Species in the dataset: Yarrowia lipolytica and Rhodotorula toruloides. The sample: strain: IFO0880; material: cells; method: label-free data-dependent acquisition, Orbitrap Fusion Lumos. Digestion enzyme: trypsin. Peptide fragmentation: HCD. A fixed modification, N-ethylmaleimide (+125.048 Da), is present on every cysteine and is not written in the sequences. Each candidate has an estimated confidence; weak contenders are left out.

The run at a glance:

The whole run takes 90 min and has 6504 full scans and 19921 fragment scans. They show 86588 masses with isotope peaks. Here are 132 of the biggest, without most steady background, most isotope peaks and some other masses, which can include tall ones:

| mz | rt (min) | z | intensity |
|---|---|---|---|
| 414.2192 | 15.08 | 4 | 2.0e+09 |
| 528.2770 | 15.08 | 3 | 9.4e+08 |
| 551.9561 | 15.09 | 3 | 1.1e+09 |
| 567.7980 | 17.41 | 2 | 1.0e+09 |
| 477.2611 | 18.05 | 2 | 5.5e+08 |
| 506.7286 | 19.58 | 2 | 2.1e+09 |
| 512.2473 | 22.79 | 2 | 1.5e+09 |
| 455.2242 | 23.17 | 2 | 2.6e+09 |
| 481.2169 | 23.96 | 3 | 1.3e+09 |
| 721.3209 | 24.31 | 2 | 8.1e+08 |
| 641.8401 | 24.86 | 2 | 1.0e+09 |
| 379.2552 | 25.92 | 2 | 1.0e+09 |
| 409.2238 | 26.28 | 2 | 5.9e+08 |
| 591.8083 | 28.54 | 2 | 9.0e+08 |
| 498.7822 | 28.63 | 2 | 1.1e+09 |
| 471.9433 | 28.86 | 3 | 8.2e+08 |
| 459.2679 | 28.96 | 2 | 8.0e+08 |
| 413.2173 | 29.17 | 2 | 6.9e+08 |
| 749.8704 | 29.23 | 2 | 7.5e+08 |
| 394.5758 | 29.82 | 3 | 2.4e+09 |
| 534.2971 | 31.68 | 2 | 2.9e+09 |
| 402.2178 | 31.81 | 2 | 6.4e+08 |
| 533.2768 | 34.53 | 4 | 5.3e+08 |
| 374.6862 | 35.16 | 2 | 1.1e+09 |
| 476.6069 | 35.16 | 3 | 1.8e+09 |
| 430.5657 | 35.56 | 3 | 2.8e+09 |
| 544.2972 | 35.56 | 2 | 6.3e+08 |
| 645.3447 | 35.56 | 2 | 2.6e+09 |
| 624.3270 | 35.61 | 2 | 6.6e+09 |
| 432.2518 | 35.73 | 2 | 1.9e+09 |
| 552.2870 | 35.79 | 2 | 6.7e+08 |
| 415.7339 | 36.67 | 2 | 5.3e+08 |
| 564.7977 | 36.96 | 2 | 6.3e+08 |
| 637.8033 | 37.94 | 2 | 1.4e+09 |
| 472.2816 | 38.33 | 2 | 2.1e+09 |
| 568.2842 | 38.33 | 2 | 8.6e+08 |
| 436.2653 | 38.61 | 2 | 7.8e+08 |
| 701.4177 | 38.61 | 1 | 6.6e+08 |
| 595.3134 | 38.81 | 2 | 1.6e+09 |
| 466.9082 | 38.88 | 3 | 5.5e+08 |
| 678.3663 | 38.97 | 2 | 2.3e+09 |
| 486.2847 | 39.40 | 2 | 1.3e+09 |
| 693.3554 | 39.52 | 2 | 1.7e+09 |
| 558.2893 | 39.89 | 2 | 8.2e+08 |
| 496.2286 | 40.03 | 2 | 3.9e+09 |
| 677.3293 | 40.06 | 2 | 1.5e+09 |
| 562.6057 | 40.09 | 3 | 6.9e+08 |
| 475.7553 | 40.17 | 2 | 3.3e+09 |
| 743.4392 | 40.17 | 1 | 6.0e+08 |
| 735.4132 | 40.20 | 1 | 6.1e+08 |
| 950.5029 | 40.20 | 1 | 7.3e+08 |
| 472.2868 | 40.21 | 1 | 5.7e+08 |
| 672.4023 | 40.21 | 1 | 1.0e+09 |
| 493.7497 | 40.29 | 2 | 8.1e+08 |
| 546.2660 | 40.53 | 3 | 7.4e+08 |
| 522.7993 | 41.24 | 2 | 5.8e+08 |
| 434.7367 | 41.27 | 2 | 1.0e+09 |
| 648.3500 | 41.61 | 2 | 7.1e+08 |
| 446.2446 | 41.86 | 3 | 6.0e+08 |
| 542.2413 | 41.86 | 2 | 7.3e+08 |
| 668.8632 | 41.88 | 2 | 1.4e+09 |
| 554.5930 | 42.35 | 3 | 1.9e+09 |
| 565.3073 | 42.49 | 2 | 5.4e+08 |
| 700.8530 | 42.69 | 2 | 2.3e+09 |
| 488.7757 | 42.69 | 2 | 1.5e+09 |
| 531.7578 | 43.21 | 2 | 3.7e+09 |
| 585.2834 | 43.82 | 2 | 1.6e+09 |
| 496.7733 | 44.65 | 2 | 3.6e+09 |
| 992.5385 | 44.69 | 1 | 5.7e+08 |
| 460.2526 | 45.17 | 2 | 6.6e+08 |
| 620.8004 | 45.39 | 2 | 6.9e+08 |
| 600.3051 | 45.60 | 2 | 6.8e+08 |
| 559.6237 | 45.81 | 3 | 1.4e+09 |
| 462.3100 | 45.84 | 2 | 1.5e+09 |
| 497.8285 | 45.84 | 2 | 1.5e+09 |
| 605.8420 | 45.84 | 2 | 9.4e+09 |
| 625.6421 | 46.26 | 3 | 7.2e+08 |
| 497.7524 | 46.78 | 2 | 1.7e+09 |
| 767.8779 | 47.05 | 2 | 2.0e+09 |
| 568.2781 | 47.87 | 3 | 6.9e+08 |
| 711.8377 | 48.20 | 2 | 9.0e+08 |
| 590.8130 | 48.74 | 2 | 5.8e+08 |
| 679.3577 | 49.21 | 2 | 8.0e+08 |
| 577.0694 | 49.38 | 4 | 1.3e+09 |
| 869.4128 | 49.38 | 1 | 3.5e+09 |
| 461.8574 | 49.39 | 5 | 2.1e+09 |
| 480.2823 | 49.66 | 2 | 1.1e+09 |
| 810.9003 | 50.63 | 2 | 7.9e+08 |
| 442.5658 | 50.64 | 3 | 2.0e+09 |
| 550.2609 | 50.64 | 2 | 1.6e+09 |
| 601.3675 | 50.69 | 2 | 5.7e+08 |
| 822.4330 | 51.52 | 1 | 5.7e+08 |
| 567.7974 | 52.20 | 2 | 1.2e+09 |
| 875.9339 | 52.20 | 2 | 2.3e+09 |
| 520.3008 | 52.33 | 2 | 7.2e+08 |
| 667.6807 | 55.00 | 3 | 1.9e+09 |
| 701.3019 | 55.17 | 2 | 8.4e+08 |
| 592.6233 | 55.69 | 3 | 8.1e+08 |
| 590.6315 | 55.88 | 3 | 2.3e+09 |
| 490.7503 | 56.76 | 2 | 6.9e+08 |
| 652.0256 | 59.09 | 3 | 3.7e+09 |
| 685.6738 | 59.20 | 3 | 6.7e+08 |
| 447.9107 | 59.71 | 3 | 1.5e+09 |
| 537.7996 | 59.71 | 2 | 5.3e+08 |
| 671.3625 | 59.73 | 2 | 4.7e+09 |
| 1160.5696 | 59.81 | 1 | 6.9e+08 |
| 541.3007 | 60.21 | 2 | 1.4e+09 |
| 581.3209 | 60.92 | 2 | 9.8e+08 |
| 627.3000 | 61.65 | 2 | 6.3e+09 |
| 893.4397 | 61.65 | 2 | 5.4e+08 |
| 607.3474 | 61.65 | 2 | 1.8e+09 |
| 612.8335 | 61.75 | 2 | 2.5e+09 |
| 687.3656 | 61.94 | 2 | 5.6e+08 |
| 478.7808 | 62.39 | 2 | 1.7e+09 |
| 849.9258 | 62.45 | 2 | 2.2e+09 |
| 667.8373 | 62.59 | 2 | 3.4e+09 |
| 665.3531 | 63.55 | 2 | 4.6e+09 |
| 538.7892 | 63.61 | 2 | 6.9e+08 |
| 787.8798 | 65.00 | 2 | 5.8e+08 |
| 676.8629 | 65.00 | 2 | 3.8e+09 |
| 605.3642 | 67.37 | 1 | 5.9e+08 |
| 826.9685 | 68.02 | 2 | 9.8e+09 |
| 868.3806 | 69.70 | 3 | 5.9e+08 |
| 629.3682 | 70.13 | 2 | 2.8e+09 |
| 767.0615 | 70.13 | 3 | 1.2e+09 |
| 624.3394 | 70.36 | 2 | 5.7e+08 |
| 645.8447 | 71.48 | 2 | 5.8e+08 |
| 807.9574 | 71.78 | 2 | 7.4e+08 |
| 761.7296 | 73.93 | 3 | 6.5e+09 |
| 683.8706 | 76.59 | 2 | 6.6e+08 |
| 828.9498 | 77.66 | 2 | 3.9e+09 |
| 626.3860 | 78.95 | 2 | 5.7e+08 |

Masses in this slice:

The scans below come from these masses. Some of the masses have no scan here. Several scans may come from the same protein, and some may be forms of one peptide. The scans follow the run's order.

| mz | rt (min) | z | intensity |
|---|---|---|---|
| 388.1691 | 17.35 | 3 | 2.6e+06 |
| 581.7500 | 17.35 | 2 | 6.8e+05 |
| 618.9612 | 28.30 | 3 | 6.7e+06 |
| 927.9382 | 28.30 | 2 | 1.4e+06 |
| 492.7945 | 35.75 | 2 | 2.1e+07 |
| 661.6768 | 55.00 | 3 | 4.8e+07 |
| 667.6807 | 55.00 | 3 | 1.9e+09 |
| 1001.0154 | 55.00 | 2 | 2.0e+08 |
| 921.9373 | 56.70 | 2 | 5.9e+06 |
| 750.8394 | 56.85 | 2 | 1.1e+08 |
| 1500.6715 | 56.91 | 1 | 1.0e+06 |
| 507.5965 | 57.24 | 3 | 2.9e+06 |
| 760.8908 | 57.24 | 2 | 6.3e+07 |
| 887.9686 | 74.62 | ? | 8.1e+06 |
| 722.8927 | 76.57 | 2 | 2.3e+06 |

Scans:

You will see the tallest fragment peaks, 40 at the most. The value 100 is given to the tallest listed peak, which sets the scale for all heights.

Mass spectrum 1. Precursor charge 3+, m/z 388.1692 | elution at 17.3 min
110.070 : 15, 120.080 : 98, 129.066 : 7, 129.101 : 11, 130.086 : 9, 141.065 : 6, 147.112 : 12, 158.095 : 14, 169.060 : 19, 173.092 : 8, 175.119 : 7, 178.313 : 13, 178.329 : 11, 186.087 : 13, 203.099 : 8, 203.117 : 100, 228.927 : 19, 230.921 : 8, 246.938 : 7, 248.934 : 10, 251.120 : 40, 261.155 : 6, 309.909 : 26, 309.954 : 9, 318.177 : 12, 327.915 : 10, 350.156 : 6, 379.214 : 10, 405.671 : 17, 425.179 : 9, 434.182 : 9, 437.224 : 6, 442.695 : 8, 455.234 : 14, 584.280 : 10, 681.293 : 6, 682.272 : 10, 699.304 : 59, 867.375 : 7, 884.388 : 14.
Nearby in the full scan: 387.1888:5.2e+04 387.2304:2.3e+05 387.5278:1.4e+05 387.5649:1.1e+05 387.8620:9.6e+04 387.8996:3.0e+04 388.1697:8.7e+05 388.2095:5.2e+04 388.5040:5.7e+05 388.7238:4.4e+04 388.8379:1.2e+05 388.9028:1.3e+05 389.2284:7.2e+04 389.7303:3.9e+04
Peptide candidates: {"FMGQDEHGNK": "99%"}
Source protein: NADH dehydrogenase [ubiquinone] 1 alpha subcomplex subunit (FGENESH: predicted gene_6.369, A0A0K3CK36)
Ions assigned:
mz,ion
147.112,y1
261.155,y2
318.177,y3
455.234,y4
584.280,y5
699.304,y6
350.156,y6++
884.388,y8
442.695,y8++
129.101,y1-H2O
130.086,y1-NH3
437.224,y4-H2O
681.293,y6-H2O
682.272,y6-NH3
405.671,y7-NH3++
434.182,y8-NH3++
251.120,a2
186.087,int GQ
110.070,immonium H
120.080,immonium F

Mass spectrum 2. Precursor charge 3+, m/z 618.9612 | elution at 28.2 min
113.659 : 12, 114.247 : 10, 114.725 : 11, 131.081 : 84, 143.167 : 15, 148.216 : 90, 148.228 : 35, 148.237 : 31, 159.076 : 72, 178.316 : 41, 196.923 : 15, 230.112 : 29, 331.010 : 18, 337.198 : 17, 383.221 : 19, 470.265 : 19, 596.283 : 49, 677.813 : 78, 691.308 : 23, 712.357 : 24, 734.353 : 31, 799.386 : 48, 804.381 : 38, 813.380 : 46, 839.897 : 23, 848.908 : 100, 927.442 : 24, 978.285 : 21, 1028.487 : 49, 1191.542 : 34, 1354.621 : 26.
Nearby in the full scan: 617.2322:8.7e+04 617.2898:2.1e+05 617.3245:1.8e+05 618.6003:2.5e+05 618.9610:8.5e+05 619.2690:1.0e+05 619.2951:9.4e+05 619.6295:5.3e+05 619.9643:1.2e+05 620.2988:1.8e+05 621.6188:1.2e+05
Peptide candidates: {"SAAGTLYYTQSNSQHAR": "99%"}
Source protein: BY PROTMAP: gi|342321232|gb|EGU13166.1| ADP/ATP carrier receptor [Rhodotorula glutinis ATCC 204091] (FGENESH: predicted gene_9.508, A0A0K3CQ54)
Ions assigned:
mz,ion
383.221,y3
712.357,y6
799.386,y7
927.442,y8
1028.487,y9
1191.542,y10
596.283,y10++
1354.621,y11
677.813,y11++
734.353,y12++
813.380,y14++
848.908,y15++
159.076,b2
230.112,b3
804.381,y14-H2O++
839.897,y15-H2O++
131.081,a2

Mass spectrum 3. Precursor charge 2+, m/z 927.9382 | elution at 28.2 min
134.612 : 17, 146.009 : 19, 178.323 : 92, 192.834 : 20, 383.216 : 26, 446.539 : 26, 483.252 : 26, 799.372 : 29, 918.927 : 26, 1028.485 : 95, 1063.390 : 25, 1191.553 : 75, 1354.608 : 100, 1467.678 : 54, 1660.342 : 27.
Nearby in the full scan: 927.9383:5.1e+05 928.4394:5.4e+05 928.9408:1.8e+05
The same neutral mass as scan 2, in a different charge state and at about the same time. The peaks in common include scan 2's y3, y7, y9, y10 and y11.
Peptide candidates: {"SAAGTLYYTQSNSQHAR": "90%"}
Source protein: BY PROTMAP: gi|342321232|gb|EGU13166.1| ADP/ATP carrier receptor [Rhodotorula glutinis ATCC 204091] (FGENESH: predicted gene_9.508, A0A0K3CQ54)
Ions assigned:
mz,ion
383.216,y3
799.372,y7
1028.485,y9
1191.553,y10
1354.608,y11
1467.678,y12
483.252,b6-H2O
918.927,prec-H2O++

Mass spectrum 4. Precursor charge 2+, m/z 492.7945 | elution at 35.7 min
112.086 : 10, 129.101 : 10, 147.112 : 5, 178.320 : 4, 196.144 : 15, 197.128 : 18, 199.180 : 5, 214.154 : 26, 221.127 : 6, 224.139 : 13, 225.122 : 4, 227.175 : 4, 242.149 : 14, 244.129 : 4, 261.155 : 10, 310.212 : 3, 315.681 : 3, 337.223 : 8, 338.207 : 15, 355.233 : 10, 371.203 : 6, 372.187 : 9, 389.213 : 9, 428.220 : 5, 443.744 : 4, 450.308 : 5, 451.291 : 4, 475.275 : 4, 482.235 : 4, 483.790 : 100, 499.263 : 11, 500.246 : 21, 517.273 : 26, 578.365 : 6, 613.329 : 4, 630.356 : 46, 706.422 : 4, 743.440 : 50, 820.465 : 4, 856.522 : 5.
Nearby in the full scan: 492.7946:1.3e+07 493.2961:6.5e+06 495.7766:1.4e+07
Peptide candidates: {"QLLLQQNK": "99%"}
Source protein: BY PROTMAP: gi|342321232|gb|EGU13166.1| ADP/ATP carrier receptor [Rhodotorula glutinis ATCC 204091] (FGENESH: predicted gene_9.508, A0A0K3CQ54)
Ions assigned:
mz,ion
147.112,y1
261.155,y2
389.213,y3
517.273,y4
630.356,y5
315.681,y5++
743.440,y6
856.522,y7
242.149,b2
355.233,b3
129.101,y1-H2O
244.129,y2-NH3
371.203,y3-H2O
372.187,y3-NH3
499.263,y4-H2O
500.246,y4-NH3
613.329,y5-NH3
224.139,b2-H2O
225.122,b2-NH3
337.223,b3-H2O
338.207,b3-NH3
450.308,b4-H2O
451.291,b4-NH3
578.365,b5-H2O
706.422,b6-H2O
820.465,b7-H2O
214.154,a2
483.790,prec-H2O++
199.180,int LL-CO
227.175,int LL

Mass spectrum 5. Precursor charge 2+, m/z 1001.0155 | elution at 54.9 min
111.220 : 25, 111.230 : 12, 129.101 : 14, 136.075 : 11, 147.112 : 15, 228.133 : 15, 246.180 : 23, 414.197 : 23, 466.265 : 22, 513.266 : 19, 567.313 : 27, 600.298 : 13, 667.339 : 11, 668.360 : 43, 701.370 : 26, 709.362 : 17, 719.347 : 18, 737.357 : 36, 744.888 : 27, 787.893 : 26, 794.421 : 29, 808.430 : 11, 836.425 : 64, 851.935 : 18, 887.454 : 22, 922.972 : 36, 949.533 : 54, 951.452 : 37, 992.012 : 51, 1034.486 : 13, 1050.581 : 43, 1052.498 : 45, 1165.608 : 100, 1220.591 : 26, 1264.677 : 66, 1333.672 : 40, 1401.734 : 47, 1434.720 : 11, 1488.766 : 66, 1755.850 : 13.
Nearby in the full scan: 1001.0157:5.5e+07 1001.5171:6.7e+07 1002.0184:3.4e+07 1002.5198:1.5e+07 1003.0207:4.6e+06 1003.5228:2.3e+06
Peptide candidates: {"GVAADVSHVDTPAITTGYVK": "99%"}
Source protein: malate dehydrogenase (AAT19DRAFT_10614, A0A2S9ZZA5)
Ions assigned:
mz,ion
147.112,y1
246.180,y2
466.265,y4
567.313,y5
668.360,y6
949.533,y9
1050.581,y10
1165.608,y11
1264.677,y12
1401.734,y13
701.370,y13++
1488.766,y14
744.888,y14++
794.421,y15++
851.935,y16++
887.454,y17++
922.972,y18++
228.133,b3
414.197,b5
513.266,b6
600.298,b7
737.357,b8
836.425,b9
951.452,b10
1052.498,b11
1220.591,b13
1333.672,b14
667.339,b14++
1434.720,b15
1755.850,b18
719.347,b8-H2O
1034.486,b11-H2O
787.893,b17-H2O++
129.101,a2
709.362,a8
808.430,a9
992.012,prec-H2O++
136.075,immonium Y

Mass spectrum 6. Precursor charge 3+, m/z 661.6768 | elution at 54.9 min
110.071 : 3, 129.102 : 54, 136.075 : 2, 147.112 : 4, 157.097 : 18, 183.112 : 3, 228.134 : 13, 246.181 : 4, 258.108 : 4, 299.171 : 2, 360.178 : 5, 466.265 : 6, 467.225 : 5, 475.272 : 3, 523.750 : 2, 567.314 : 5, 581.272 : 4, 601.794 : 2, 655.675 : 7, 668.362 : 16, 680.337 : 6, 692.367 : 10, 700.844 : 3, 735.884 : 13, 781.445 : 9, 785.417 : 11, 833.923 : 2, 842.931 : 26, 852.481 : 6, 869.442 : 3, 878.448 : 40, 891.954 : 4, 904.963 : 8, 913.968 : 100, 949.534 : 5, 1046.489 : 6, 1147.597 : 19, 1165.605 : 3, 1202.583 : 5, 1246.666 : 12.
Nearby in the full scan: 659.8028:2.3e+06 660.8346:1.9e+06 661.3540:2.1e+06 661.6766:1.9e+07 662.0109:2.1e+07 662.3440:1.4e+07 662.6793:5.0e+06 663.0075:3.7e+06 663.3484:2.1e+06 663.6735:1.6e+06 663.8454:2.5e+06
Against scan 5, the neutral mass is about 18.01 Da lighter. Shared peaks include that scan's b3, y1, y2, y4, y5, y6 and y9. Moved by the same mass, divided by the ion's charge: scan 5's b13 to 1202.583, y11 to 1147.597, y12 to 1246.666, y13++ to 692.367, y14++ to 735.884.
Peptide candidates: {"GVAADVSHVD(-18.01)TPAITTGYVK": "70%", "GVAADVSHVDT(-18.01)PAITTGYVK": "10%"}
These differ only in where the modification sits.
Source protein: malate dehydrogenase (AAT19DRAFT_10614, A0A2S9ZZA5)
Ions assigned for the leading candidate:
mz,ion
147.112,y1
246.181,y2
466.265,y4
567.314,y5
668.362,y6
781.445,y7
852.481,y8
949.534,y9
475.272,y9++
1147.597,y11
1246.666,y12
692.367,y13++
735.884,y14++
785.417,y15++
842.931,y16++
878.448,y17++
913.968,y18++
157.097,b2
228.134,b3
299.171,b4
467.225,b10++
1202.583,b13
601.794,b13++
833.923,y16-H2O++
904.963,y18-H2O++
360.178,b8-H2O++
129.102,a2
655.675,prec-H2O+++
258.108,int AAD
110.071,immonium H
136.075,immonium Y

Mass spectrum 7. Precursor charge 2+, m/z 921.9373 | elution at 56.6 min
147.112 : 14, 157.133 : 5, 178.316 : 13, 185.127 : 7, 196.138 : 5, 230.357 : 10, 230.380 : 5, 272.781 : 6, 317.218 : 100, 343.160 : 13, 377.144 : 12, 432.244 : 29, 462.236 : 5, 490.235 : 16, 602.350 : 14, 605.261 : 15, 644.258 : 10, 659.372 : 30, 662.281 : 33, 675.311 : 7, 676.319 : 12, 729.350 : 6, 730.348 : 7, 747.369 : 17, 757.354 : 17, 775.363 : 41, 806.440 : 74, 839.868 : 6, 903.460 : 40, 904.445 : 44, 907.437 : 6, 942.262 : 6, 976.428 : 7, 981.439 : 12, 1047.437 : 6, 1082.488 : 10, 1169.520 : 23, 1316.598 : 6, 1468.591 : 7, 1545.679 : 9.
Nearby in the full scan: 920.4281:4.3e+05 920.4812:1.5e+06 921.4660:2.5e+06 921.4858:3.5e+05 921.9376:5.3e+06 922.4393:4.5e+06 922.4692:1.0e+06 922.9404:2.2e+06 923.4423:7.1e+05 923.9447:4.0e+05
Peptide candidates: {"AILDNFSTSSTTDSVER": "90%"}
Source protein: BY PROTMAP: gi|342321232|gb|EGU13166.1| ADP/ATP carrier receptor [Rhodotorula glutinis ATCC 204091] (FGENESH: predicted gene_9.508, A0A0K3CQ54)
Ions assigned:
mz,ion
981.439,y9
1082.488,y10
1169.520,y11
1316.598,y12
1545.679,y14
185.127,b2
157.133,a2

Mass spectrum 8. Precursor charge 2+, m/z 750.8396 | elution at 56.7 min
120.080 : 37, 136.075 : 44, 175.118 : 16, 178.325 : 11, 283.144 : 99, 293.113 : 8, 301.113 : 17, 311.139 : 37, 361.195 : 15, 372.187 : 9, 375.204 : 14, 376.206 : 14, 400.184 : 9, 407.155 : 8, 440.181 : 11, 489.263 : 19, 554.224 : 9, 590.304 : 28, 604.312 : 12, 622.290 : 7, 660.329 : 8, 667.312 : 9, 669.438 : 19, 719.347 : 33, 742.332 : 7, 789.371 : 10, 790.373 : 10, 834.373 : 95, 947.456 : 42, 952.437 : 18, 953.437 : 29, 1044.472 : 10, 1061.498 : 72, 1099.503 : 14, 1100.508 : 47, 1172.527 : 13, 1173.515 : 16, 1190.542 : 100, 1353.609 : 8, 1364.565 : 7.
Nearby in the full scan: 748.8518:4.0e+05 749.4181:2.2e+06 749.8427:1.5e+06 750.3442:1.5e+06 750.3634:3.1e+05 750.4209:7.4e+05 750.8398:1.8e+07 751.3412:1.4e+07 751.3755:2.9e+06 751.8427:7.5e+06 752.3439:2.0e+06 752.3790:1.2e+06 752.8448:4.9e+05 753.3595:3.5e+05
Peptide candidates: {"FYENLDETQWR": "99%"}
Source protein: NADH dehydrogenase [ubiquinone] 1 alpha subcomplex subunit (FGENESH: predicted gene_6.369, A0A0K3CK36)
Ions assigned:
mz,ion
175.118,y1
361.195,y2
590.304,y4
719.347,y5
834.373,y6
947.456,y7
1061.498,y8
1190.542,y9
1353.609,y10
311.139,b2
440.181,b3
554.224,b4
667.312,b5
1044.472,y8-NH3
1172.527,y9-H2O
1173.515,y9-NH3
283.144,a2
742.332,prec-NH3++
293.113,int YE
407.155,int YEN
120.080,immonium F
136.075,immonium Y
Further peaks fit a co-eluting peptide: GGADVFYEGEIADR/2 at m/z 749.84, with b4 301.113, b5 400.184, y6 660.329, y7 789.371, y8 952.437, y9 1099.503

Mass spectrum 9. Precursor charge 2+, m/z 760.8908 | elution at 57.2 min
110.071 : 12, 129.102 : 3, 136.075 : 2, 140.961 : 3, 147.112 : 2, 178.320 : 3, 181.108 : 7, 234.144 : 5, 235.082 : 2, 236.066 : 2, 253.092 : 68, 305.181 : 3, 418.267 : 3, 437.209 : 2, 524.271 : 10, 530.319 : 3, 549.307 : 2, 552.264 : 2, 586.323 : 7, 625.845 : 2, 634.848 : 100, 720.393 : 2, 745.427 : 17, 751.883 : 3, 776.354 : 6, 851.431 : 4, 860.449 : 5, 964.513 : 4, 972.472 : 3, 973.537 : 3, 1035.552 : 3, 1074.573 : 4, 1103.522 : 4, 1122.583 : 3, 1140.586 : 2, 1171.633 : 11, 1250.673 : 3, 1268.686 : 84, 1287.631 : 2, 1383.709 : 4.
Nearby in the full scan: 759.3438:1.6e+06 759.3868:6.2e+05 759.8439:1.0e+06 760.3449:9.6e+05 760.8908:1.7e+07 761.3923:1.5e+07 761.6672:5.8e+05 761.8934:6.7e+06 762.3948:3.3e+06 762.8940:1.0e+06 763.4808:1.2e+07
Peptide candidates: {"HDPPTIDPVMLASK": "99%"}
Source protein: NADH dehydrogenase [ubiquinone] 1 alpha subcomplex subunit (FGENESH: predicted gene_6.369, A0A0K3CK36)
Ions assigned:
mz,ion
147.112,y1
234.144,y2
305.181,y3
418.267,y4
549.307,y5
745.427,y7
860.449,y8
973.537,y9
1074.573,y10
1171.633,y11
586.323,y11++
1268.686,y12
634.848,y12++
1383.709,y13
253.092,b2
776.354,b7
437.209,b8++
972.472,b9
1103.522,b10
552.264,b10++
1287.631,b12
129.102,y1-H2O
1250.673,y12-H2O
625.845,y12-H2O++
235.082,b2-H2O
751.883,prec-H2O++
524.271,int PPTID
110.071,immonium H

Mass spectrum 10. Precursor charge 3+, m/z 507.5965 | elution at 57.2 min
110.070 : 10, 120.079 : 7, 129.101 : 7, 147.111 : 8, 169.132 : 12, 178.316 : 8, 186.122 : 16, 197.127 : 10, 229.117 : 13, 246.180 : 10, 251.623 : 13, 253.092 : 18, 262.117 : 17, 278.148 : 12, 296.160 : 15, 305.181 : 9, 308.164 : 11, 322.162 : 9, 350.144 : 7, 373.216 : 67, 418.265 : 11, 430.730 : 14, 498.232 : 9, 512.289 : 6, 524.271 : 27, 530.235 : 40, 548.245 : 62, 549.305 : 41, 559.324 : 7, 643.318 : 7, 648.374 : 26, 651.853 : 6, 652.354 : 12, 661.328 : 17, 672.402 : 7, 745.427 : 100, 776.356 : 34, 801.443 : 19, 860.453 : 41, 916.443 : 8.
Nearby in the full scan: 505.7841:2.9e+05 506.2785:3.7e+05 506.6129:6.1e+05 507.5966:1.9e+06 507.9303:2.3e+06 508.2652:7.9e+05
Same neutral mass as scan 9, at another charge and at about the same time. The peaks in common include that scan's b2, b7, y1, y3, y4, y5, y7 and y8.
Peptide candidates: {"HDPPTIDPVMLASK": "99%"}
Source protein: NADH dehydrogenase [ubiquinone] 1 alpha subcomplex subunit (FGENESH: predicted gene_6.369, A0A0K3CK36)
Ions assigned:
mz,ion
147.111,y1
305.181,y3
418.265,y4
549.305,y5
648.374,y6
745.427,y7
373.216,y7++
860.453,y8
430.730,y8++
253.092,b2
350.144,b3
548.245,b5
661.328,b6
776.356,b7
129.101,y1-H2O
530.235,b5-H2O
643.318,b6-H2O
322.162,b6-H2O++
169.132,int PV-CO
197.127,int PV
229.117,int ID
278.148,int PPT-H2O
296.160,int PPT
512.289,int PVMLA
524.271,int PPTID
110.070,immonium H

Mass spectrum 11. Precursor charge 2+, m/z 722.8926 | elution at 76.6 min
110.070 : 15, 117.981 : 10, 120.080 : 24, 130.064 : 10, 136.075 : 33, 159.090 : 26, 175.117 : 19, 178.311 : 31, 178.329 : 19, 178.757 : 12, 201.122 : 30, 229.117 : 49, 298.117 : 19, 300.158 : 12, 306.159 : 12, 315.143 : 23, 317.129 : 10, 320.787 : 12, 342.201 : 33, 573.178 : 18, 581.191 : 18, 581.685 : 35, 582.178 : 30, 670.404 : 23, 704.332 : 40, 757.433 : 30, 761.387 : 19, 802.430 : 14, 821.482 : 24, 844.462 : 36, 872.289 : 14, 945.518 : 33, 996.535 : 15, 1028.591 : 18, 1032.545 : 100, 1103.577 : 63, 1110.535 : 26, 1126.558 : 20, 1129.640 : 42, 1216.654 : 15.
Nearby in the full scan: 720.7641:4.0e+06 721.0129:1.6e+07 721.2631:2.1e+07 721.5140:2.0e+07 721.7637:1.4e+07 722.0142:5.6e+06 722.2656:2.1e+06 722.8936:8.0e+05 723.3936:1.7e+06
Peptide candidates: {"DILASTSSPWLVR": "99%"}
Source protein: non-specific serine/threonine protein kinase (FGENESH: predicted gene_6.251, A0A0K3CEV0)
Ions assigned:
mz,ion
175.117,y1
670.404,y5
757.433,y6
844.462,y7
945.518,y8
1032.545,y9
1103.577,y10
1216.654,y11
229.117,b2
342.201,b3
201.122,a2
159.090,immonium W

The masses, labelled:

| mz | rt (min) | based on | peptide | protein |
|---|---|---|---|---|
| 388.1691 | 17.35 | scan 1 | FMGQDEHGNK | NADH dehydrogenase [ubiquinone] 1 alpha subcomplex subunit (A0A0K3CK36) |
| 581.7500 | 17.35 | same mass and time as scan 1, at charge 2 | FMGQDEHGNK | NADH dehydrogenase [ubiquinone] 1 alpha subcomplex subunit (A0A0K3CK36) |
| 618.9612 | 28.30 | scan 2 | SAAGTLYYTQSNSQHAR | BY PROTMAP: gi|342321232|gb|EGU13166.1| ADP/ATP carrier receptor [Rhodotorula glutinis ATCC 204091] (A0A0K3CQ54) |
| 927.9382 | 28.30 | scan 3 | SAAGTLYYTQSNSQHAR | BY PROTMAP: gi|342321232|gb|EGU13166.1| ADP/ATP carrier receptor [Rhodotorula glutinis ATCC 204091] (A0A0K3CQ54) |
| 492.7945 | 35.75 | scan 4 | QLLLQQNK | BY PROTMAP: gi|342321232|gb|EGU13166.1| ADP/ATP carrier receptor [Rhodotorula glutinis ATCC 204091] (A0A0K3CQ54) |
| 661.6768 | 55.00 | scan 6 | GVAADVSHVD(-18.01)TPAITTGYVK (site uncertain) | malate dehydrogenase (A0A2S9ZZA5) |
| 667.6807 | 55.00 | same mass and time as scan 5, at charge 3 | GVAADVSHVDTPAITTGYVK | malate dehydrogenase (A0A2S9ZZA5) |
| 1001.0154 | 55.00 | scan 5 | GVAADVSHVDTPAITTGYVK | malate dehydrogenase (A0A2S9ZZA5) |
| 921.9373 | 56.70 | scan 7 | AILDNFSTSSTTDSVER | BY PROTMAP: gi|342321232|gb|EGU13166.1| ADP/ATP carrier receptor [Rhodotorula glutinis ATCC 204091] (A0A0K3CQ54) |
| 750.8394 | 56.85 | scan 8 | FYENLDETQWR | NADH dehydrogenase [ubiquinone] 1 alpha subcomplex subunit (A0A0K3CK36) |
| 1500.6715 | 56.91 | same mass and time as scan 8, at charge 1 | FYENLDETQWR | NADH dehydrogenase [ubiquinone] 1 alpha subcomplex subunit (A0A0K3CK36) |
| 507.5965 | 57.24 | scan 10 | HDPPTIDPVMLASK | NADH dehydrogenase [ubiquinone] 1 alpha subcomplex subunit (A0A0K3CK36) |
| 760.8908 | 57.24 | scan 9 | HDPPTIDPVMLASK | NADH dehydrogenase [ubiquinone] 1 alpha subcomplex subunit (A0A0K3CK36) |
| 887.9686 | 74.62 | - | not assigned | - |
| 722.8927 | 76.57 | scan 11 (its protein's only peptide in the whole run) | DILASTSSPWLVR | non-specific serine/threonine protein kinase (A0A0K3CEV0) (rests on one peptide) |

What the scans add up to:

- Scans 1, 8, 9 and 10: 3 peptides of NADH dehydrogenase [ubiquinone] 1 alpha subcomplex subunit (FGENESH: predicted gene_6.369, A0A0K3CK36). These scans cover residues 40-60 and 89-102 of its 141 residues.
- Scans 2, 3, 4 and 7: 3 peptides of BY PROTMAP: gi|342321232|gb|EGU13166.1| ADP/ATP carrier receptor [Rhodotorula glutinis ATCC 204091] (FGENESH: predicted gene_9.508, A0A0K3CQ54). These scans cover residues 36-52, 214-230 and 534-541 of its 837 residues.